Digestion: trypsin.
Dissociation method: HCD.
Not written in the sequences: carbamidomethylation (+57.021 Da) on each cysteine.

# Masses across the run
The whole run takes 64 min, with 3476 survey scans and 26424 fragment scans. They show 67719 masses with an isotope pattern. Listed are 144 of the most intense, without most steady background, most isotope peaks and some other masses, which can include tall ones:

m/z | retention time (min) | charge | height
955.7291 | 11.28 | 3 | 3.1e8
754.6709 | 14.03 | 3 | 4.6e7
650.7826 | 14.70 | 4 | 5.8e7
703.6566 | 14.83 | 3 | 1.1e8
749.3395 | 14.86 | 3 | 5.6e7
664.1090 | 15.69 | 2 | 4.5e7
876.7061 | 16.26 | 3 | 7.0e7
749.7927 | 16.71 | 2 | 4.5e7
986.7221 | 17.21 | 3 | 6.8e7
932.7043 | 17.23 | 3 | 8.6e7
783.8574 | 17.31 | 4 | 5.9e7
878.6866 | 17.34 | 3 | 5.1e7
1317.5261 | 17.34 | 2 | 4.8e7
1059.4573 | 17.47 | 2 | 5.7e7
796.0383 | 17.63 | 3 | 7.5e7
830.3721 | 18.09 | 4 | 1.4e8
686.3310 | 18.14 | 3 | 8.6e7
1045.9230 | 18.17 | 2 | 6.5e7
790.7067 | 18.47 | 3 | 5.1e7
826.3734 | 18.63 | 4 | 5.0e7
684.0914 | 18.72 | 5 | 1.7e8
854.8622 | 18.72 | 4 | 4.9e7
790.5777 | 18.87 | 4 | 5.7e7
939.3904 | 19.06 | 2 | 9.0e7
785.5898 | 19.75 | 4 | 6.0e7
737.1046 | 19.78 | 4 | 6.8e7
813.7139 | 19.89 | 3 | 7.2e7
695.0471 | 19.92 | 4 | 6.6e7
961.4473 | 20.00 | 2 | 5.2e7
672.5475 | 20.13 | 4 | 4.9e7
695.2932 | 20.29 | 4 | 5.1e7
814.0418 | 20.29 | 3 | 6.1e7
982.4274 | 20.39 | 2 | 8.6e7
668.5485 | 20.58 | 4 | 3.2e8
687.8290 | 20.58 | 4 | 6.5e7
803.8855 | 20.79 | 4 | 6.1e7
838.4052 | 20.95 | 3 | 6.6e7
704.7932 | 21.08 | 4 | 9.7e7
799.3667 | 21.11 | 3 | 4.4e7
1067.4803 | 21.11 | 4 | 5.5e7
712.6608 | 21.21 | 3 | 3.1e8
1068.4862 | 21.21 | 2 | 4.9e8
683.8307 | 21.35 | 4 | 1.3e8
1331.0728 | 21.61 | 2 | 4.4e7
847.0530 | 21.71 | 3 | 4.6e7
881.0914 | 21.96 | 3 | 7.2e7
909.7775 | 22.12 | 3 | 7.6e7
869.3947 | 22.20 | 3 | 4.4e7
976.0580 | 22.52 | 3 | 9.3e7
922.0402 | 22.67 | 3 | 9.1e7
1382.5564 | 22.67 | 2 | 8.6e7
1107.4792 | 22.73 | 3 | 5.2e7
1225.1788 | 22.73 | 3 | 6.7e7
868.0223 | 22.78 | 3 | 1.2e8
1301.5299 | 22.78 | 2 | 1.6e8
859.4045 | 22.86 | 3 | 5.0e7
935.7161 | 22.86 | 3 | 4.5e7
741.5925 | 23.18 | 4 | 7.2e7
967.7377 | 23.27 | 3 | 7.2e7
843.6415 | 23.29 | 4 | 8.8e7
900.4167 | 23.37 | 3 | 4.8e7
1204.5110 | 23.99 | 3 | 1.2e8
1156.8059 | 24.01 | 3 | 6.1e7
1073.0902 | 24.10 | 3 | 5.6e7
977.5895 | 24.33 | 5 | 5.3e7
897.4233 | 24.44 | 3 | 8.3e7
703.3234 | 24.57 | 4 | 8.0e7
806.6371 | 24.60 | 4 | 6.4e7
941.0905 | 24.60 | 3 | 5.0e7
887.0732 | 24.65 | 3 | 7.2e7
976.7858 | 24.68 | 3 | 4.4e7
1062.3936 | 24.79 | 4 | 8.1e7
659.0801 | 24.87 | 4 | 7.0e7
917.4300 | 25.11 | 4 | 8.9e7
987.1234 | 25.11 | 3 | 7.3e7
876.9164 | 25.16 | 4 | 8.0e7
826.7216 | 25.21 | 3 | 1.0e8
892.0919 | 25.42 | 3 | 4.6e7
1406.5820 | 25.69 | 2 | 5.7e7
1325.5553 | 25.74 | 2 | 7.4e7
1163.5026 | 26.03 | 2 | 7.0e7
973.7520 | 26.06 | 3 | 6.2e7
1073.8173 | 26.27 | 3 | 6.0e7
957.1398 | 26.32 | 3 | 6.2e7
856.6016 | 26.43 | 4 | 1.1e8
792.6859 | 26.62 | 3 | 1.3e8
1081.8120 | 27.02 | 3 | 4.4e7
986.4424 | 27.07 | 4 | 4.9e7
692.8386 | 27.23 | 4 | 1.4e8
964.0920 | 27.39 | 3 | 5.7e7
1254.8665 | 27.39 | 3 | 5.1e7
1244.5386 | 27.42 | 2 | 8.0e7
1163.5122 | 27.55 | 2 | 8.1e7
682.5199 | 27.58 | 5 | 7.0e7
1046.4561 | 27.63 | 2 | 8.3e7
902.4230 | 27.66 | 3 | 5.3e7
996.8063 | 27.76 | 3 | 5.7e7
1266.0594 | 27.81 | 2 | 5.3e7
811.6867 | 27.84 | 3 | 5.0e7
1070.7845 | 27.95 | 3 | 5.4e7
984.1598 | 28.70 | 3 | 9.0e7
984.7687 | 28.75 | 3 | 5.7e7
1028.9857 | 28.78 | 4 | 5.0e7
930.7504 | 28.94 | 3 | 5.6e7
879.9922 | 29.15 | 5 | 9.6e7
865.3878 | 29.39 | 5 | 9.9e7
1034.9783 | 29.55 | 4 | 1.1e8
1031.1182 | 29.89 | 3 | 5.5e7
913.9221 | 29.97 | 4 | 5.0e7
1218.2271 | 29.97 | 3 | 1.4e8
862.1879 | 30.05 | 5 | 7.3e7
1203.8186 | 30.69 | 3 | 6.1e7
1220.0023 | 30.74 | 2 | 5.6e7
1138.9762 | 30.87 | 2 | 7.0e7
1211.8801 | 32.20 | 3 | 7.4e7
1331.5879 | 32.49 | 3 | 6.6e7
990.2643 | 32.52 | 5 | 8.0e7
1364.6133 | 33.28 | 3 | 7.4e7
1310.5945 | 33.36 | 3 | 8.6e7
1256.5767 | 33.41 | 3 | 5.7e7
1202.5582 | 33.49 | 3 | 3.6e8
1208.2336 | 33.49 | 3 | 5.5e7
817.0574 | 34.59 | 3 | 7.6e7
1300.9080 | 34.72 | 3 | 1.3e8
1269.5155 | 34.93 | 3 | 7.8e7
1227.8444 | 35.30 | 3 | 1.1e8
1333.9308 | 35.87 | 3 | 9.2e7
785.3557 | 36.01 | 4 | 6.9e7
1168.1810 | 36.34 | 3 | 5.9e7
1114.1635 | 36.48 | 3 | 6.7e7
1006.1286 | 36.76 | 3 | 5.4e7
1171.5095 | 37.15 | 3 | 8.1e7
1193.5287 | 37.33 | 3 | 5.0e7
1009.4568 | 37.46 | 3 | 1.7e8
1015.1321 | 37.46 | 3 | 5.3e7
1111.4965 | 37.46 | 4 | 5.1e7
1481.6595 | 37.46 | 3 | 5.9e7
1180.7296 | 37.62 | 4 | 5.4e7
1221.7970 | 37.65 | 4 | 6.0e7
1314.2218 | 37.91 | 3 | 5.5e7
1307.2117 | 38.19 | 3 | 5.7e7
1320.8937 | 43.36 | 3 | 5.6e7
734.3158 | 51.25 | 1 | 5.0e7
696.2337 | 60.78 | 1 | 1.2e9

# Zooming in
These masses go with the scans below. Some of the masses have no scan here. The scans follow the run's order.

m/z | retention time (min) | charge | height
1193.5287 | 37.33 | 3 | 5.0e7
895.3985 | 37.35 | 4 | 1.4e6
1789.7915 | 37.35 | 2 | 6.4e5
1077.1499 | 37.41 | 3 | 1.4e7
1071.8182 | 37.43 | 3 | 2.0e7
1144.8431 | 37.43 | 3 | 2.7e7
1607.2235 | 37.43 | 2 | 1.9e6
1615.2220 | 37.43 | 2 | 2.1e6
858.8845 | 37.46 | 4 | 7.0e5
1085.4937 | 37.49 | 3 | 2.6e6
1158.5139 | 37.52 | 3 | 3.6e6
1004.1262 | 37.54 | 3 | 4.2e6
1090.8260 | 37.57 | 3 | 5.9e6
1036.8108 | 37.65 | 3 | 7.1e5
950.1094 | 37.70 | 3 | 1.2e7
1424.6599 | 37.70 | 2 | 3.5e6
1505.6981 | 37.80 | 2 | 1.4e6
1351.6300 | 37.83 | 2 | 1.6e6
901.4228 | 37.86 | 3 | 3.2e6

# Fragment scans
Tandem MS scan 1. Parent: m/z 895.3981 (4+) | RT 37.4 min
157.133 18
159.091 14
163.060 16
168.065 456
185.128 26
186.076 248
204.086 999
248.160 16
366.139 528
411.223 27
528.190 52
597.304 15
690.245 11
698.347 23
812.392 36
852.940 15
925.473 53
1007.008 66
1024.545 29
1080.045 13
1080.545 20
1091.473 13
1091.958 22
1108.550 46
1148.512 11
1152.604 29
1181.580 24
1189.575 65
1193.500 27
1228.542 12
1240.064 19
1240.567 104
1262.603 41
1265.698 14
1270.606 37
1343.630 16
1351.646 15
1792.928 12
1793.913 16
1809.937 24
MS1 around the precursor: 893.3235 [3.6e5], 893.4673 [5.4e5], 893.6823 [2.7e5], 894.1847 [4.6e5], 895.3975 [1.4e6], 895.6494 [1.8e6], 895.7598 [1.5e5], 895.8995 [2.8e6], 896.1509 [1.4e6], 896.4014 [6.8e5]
Rank 1: LN[Glycan:HexNAc4Hex5Fuc1]DTTLQVLNTWYTK - 90%
Peak identities: imm. W at 159.09, HexNAc-2H2O at 168.07, HexNAc-H2O at 186.08, HexNAc at 204.09, y2 at 248.16, HexHexNAc at 366.14, y3 at 411.22, Hex2HexNAc at 528.19, y4 at 597.30, y5 at 698.35, y6 at 812.39, y7 at 925.47, Y1++ at 1007.01, y8 at 1024.55, Y1+Fuc++ at 1080.05, Y1+Fuc++ iso1 at 1080.55, Y2++ at 1108.55, y9 at 1152.60, Y2+Fuc++ at 1181.58, Y3++ at 1189.58, y10 at 1265.70, Y4++ at 1270.61, Y0 at 1809.94

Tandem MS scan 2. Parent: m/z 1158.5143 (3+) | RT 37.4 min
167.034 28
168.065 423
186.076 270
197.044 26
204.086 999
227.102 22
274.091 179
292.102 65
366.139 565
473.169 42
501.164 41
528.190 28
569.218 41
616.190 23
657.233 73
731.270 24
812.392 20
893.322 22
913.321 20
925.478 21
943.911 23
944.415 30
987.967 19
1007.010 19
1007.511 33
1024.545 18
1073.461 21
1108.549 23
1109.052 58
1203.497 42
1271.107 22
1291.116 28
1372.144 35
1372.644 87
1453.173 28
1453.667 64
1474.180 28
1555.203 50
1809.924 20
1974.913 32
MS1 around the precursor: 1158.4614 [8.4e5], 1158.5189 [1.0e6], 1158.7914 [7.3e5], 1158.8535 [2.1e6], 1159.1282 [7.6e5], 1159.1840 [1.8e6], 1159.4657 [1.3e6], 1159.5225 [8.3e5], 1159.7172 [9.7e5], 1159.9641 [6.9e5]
Rank 1: LNDTTLQVLNTWYTK, glycosylated (about 1664 Da of glycan, composition uncertain) - 90%
Peak identities: HexNAc-2H2O at 168.07, HexNAc-H2O at 186.08, HexNAc at 204.09, HexHexNAc at 366.14, Hex2HexNAc at 528.19, y6 at 812.39, y7 at 925.48, Y1++ at 1007.01, y8-NH3 at 1007.51, y8 at 1024.55, Y2++ at 1108.55, Y2++ iso1 at 1109.05, Y0 at 1809.92

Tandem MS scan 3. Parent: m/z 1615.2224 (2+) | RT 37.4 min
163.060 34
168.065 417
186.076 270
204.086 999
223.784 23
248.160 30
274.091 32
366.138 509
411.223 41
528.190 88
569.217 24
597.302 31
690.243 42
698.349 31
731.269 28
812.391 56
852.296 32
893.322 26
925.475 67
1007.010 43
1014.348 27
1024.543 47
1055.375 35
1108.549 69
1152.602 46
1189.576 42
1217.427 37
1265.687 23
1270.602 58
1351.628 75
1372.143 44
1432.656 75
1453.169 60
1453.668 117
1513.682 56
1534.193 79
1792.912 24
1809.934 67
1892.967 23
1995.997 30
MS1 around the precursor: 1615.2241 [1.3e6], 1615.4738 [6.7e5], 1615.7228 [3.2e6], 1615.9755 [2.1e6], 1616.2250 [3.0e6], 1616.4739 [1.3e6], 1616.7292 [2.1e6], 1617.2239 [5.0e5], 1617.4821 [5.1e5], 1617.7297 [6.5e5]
Rank 1: LNDTTLQVLNTWYTK, glycosylated (about 1419 Da of glycan, composition uncertain) - 90%
Peak identities: HexNAc-2H2O at 168.07, HexNAc-H2O at 186.08, HexNAc at 204.09, y2 at 248.16, HexHexNAc at 366.14, y3 at 411.22, Hex2HexNAc at 528.19, y4 at 597.30, y5 at 698.35, y6 at 812.39, y7 at 925.48, Y1++ at 1007.01, y8 at 1024.54, Y2++ at 1108.55, y9 at 1152.60, Y3++ at 1189.58, y10 at 1265.69, Y4++ at 1270.60, Y5++ at 1351.63, Y0 at 1809.93

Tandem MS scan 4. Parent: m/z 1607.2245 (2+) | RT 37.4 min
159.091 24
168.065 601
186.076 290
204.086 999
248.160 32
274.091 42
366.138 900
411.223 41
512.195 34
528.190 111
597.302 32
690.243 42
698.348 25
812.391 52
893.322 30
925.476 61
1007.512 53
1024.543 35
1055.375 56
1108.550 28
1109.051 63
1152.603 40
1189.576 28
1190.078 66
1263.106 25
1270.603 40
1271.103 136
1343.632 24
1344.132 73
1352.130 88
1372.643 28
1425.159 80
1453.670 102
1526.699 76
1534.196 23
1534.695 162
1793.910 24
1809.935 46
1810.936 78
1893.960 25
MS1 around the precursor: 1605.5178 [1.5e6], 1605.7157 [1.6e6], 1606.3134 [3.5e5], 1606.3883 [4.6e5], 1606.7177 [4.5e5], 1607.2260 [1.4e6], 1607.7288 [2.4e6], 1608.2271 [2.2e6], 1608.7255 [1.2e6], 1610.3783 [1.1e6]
Rank 1: LNDTTLQVLNTWYTK, glycosylated (about 1404 Da of glycan, composition uncertain) - 90%
Peak identities: imm. W at 159.09, HexNAc-2H2O at 168.07, HexNAc-H2O at 186.08, HexNAc at 204.09, y2 at 248.16, HexHexNAc at 366.14, y3 at 411.22, HexHexNAcFuc at 512.20, Hex2HexNAc at 528.19, y4 at 597.30, y5 at 698.35, y6 at 812.39, y7 at 925.48, y8-NH3 at 1007.51, y8 at 1024.54, Y2++ at 1108.55, Y2++ iso1 at 1109.05, y9 at 1152.60, Y3++ at 1189.58, Y3++ iso1 at 1190.08, Y4++ at 1270.60, Y0 at 1809.94, Y0 iso1 at 1810.94

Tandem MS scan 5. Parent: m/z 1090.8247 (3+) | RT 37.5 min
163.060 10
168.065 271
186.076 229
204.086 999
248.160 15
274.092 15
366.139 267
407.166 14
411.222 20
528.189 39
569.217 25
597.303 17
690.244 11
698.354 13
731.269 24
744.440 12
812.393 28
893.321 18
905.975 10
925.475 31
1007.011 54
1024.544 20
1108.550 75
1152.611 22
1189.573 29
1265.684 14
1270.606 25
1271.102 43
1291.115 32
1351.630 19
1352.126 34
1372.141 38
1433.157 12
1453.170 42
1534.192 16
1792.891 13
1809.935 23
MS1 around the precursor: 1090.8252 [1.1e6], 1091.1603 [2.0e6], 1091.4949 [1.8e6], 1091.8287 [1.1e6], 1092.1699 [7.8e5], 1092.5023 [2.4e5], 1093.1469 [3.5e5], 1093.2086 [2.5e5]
Rank 1: LN[Glycan:HexNAc4Hex4]DTTLQVLNTWYTK - 90%
Peak identities: HexNAc-2H2O at 168.07, HexNAc-H2O at 186.08, HexNAc at 204.09, y2 at 248.16, HexHexNAc at 366.14, y3 at 411.22, Hex2HexNAc at 528.19, y4 at 597.30, y5 at 698.35, y6 at 812.39, y7 at 925.48, Y1++ at 1007.01, y8 at 1024.54, Y2++ at 1108.55, y9 at 1152.61, Y3++ at 1189.57, y10 at 1265.68, Y4++ at 1270.61, Y4++ iso1 at 1271.10, Y5++ at 1351.63, Y5++ iso1 at 1352.13, Y0 at 1809.94

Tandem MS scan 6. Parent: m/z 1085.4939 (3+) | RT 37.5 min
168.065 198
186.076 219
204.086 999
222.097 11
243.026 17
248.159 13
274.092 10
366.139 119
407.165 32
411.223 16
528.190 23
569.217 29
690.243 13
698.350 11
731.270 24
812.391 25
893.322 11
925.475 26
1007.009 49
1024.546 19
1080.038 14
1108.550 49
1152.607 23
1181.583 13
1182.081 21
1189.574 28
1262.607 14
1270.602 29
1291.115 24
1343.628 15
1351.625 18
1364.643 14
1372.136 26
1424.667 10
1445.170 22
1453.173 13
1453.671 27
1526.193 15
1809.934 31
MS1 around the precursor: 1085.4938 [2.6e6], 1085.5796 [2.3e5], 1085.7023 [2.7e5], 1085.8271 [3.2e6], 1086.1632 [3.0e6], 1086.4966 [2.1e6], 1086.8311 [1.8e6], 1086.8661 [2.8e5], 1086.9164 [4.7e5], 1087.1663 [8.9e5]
Rank 1: LN[Glycan:HexNAc4Hex3Fuc1]DTTLQVLNTWYTK - 90%
Peak identities: HexNAc-2H2O at 168.07, HexNAc-H2O at 186.08, HexNAc at 204.09, y2 at 248.16, HexHexNAc at 366.14, y3 at 411.22, Hex2HexNAc at 528.19, y5 at 698.35, y6 at 812.39, y7 at 925.48, Y1++ at 1007.01, y8 at 1024.55, Y1+Fuc++ at 1080.04, Y2++ at 1108.55, y9 at 1152.61, Y2+Fuc++ at 1181.58, Y2+Fuc++ iso1 at 1182.08, Y3++ at 1189.57, Y4++ at 1270.60, Y5++ at 1351.63, Y0 at 1809.93

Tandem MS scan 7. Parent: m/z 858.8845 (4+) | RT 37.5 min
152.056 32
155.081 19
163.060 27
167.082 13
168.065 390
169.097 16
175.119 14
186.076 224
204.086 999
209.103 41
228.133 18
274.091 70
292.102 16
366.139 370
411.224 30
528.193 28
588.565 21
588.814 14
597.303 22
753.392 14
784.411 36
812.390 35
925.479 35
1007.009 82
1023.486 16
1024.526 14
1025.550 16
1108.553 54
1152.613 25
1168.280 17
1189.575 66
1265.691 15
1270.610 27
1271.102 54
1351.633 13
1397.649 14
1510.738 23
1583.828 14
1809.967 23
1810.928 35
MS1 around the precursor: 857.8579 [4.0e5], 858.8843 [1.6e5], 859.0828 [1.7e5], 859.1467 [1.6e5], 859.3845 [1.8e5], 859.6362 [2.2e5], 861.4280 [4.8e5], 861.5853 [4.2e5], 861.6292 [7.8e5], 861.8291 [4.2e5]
Rank 1: LNDTTLQVLNTWYTK carrying about 1623 Da of N-glycan of unsettled composition - 90%
Peak identities: HexNAc-2H2O at 168.07, HexNAc-H2O at 186.08, HexNAc at 204.09, b2 at 228.13, HexHexNAc at 366.14, y3 at 411.22, Hex2HexNAc at 528.19, y4 at 597.30, y6 at 812.39, y7 at 925.48, Y1++ at 1007.01, Y2++ at 1108.55, y9 at 1152.61, Y3++ at 1189.58, y10 at 1265.69, Y4++ at 1270.61, Y4++ iso1 at 1271.10, Y5++ at 1351.63, Y0 at 1809.97

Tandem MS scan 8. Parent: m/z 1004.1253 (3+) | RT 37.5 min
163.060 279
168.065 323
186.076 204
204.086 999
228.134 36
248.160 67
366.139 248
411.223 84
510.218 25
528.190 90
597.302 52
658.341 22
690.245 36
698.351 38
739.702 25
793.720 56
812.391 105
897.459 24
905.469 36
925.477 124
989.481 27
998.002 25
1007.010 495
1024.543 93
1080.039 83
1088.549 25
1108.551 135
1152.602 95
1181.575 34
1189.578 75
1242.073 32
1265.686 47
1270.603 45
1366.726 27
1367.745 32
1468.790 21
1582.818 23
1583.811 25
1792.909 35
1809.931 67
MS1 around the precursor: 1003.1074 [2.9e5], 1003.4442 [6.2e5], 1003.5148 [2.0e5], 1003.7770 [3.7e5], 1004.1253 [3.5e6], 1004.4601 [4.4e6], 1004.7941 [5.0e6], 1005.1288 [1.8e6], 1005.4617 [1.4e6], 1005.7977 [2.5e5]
Rank 1: LN[Glycan:HexNAc2Hex4Fuc1]DTTLQVLNTWYTK - 90%
Peak identities: HexNAc-2H2O at 168.07, HexNAc-H2O at 186.08, HexNAc at 204.09, b2 at 228.13, y2 at 248.16, HexHexNAc at 366.14, y3 at 411.22, Hex2HexNAc at 528.19, y4 at 597.30, b6 at 658.34, y5 at 698.35, y6 at 812.39, Y0++ at 905.47, y7 at 925.48, Y1++ at 1007.01, y8 at 1024.54, Y1+Fuc++ at 1080.04, Y2++ at 1108.55, y9 at 1152.60, Y2+Fuc++ at 1181.58, Y3++ at 1189.58, y10 at 1265.69, Y4++ at 1270.60, y11 at 1366.73, y13 at 1582.82, y13 iso1 at 1583.81, Y0 at 1809.93

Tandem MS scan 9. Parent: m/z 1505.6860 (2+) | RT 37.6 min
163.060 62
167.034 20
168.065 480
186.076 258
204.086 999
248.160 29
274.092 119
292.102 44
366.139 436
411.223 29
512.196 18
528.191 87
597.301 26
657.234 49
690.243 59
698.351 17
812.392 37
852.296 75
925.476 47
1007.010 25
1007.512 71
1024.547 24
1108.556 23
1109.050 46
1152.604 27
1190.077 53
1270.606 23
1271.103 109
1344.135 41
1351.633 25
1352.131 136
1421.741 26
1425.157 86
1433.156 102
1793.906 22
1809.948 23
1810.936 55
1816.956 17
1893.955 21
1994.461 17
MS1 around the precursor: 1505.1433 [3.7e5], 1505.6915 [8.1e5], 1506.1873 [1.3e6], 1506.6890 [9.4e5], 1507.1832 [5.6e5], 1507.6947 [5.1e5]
Rank 1: LNDTTLQVLNTWYTK, glycosylated (about 1200 Da of glycan, composition uncertain) - 90%
Peak identities: HexNAc-2H2O at 168.07, HexNAc-H2O at 186.08, HexNAc at 204.09, y2 at 248.16, HexHexNAc at 366.14, y3 at 411.22, HexHexNAcFuc at 512.20, Hex2HexNAc at 528.19, y4 at 597.30, y5 at 698.35, y6 at 812.39, y7 at 925.48, Y1++ at 1007.01, y8-NH3 at 1007.51, y8 at 1024.55, Y2++ at 1108.56, Y2++ iso1 at 1109.05, y9 at 1152.60, Y4++ at 1270.61, Y5++ at 1351.63, Y0 at 1809.95

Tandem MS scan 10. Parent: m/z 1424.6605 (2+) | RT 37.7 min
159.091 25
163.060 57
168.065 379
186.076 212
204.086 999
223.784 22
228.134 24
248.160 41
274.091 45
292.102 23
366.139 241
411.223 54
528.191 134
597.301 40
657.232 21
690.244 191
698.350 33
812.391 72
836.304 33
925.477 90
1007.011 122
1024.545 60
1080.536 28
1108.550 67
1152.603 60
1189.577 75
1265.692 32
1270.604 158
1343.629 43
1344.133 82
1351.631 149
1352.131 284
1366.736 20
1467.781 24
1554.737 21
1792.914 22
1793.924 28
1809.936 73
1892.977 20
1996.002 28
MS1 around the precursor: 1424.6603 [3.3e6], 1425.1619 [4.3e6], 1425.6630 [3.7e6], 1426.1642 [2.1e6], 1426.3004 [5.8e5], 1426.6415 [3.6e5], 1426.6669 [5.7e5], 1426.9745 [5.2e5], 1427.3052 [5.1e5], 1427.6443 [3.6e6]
Rank 1: LNDTTLQVLNTWYTK, glycosylated (about 1038 Da of glycan, composition uncertain) - 90%
Peak identities: imm. W at 159.09, HexNAc-2H2O at 168.07, HexNAc-H2O at 186.08, HexNAc at 204.09, b2 at 228.13, y2 at 248.16, HexHexNAc at 366.14, y3 at 411.22, Hex2HexNAc at 528.19, y4 at 597.30, y5 at 698.35, y6 at 812.39, y7 at 925.48, Y1++ at 1007.01, y8 at 1024.55, Y2++ at 1108.55, y9 at 1152.60, Y3++ at 1189.58, y10 at 1265.69, Y4++ at 1270.60, Y5++ at 1351.63, Y5++ iso1 at 1352.13, y11 at 1366.74, y12 at 1467.78, Y0 at 1809.94

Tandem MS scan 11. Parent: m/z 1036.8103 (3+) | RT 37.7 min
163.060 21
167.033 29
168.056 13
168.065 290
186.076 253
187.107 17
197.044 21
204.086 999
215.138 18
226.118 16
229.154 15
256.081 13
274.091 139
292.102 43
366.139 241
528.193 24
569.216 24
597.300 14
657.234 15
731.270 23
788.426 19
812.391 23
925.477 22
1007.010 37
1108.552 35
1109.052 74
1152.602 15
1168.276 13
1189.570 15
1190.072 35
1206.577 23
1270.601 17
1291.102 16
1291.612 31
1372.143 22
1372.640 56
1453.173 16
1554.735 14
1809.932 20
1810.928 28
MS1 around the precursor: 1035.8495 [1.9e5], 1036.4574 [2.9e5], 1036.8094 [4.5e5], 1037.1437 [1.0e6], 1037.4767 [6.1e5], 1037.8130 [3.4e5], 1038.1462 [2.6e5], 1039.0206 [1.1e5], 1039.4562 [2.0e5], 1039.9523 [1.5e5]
Rank 1: LNDTTLQVLNTWYTK plus an N-glycan near 1298 Da; its composition is open - 90%
Peak identities: HexNAc-2H2O at 168.07, HexNAc-H2O at 186.08, HexNAc at 204.09, int. TL at 215.14, HexHexNAc at 366.14, Hex2HexNAc at 528.19, y4 at 597.30, y6 at 812.39, y7 at 925.48, Y1++ at 1007.01, Y2++ at 1108.55, Y2++ iso1 at 1109.05, y9 at 1152.60, Y3++ at 1189.57, Y3++ iso1 at 1190.07, Y4++ at 1270.60, Y0 at 1809.93, Y0 iso1 at 1810.93

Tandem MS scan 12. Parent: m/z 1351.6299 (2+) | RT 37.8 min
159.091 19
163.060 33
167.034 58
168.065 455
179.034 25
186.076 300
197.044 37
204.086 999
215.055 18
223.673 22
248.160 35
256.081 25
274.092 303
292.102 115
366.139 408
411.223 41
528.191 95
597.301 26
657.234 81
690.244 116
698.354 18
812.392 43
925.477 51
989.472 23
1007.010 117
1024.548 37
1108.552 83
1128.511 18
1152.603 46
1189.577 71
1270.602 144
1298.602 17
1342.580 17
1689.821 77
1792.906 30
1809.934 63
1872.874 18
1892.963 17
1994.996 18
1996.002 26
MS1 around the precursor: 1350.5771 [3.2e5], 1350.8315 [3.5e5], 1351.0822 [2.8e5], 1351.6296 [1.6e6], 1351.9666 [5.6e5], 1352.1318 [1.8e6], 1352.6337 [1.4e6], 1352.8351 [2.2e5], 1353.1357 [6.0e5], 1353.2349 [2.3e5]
Rank 1: LNDTTLQVLNTWYTK carrying about 892 Da of N-glycan of unsettled composition - 90%
Peak identities: imm. W at 159.09, HexNAc-2H2O at 168.07, HexNAc-H2O at 186.08, HexNAc at 204.09, y2 at 248.16, HexHexNAc at 366.14, y3 at 411.22, Hex2HexNAc at 528.19, y4 at 597.30, y5 at 698.35, y6 at 812.39, y7 at 925.48, Y1++ at 1007.01, y8 at 1024.55, Y2++ at 1108.55, y9 at 1152.60, Y3++ at 1189.58, Y4++ at 1270.60, Y0 at 1809.93

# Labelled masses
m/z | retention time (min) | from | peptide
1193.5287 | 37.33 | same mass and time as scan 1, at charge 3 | LN[Glycan:HexNAc4Hex5Fuc1]DTTLQVLNTWYTK
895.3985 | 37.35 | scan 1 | LN[Glycan:HexNAc4Hex5Fuc1]DTTLQVLNTWYTK
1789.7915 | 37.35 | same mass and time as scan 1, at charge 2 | LN[Glycan:HexNAc4Hex5Fuc1]DTTLQVLNTWYTK
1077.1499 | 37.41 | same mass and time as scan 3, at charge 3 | LNDTTLQVLNTWYTK, glycosylated (about 1419 Da of glycan, composition uncertain)
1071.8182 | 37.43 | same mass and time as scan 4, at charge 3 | LNDTTLQVLNTWYTK carrying about 1404 Da of N-glycan of unsettled composition
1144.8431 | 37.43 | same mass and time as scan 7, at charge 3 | LNDTTLQVLNTWYTK with an N-glycan of about 1623 Da, composition not settled
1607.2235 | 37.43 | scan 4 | LNDTTLQVLNTWYTK plus an N-glycan near 1404 Da; its composition is open
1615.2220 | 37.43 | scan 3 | LNDTTLQVLNTWYTK carrying about 1419 Da of N-glycan of unsettled composition
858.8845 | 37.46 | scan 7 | LNDTTLQVLNTWYTK, glycosylated (about 1623 Da of glycan, composition uncertain)
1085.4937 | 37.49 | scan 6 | LN[Glycan:HexNAc4Hex3Fuc1]DTTLQVLNTWYTK
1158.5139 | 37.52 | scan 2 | LNDTTLQVLNTWYTK carrying about 1664 Da of N-glycan of unsettled composition
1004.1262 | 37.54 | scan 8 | LN[Glycan:HexNAc2Hex4Fuc1]DTTLQVLNTWYTK
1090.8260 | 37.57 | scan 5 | LN[Glycan:HexNAc4Hex4]DTTLQVLNTWYTK
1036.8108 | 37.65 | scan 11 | LNDTTLQVLNTWYTK, glycosylated (about 1298 Da of glycan, composition uncertain)
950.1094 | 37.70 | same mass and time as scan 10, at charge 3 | LNDTTLQVLNTWYTK carrying about 1038 Da of N-glycan of unsettled composition
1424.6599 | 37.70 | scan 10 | LNDTTLQVLNTWYTK, glycosylated (about 1038 Da of glycan, composition uncertain)
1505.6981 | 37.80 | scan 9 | LNDTTLQVLNTWYTK, glycosylated (about 1200 Da of glycan, composition uncertain)
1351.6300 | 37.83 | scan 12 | LNDTTLQVLNTWYTK carrying about 892 Da of N-glycan of unsettled composition
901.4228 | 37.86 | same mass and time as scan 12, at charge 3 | LNDTTLQVLNTWYTK carrying about 892 Da of N-glycan of unsettled composition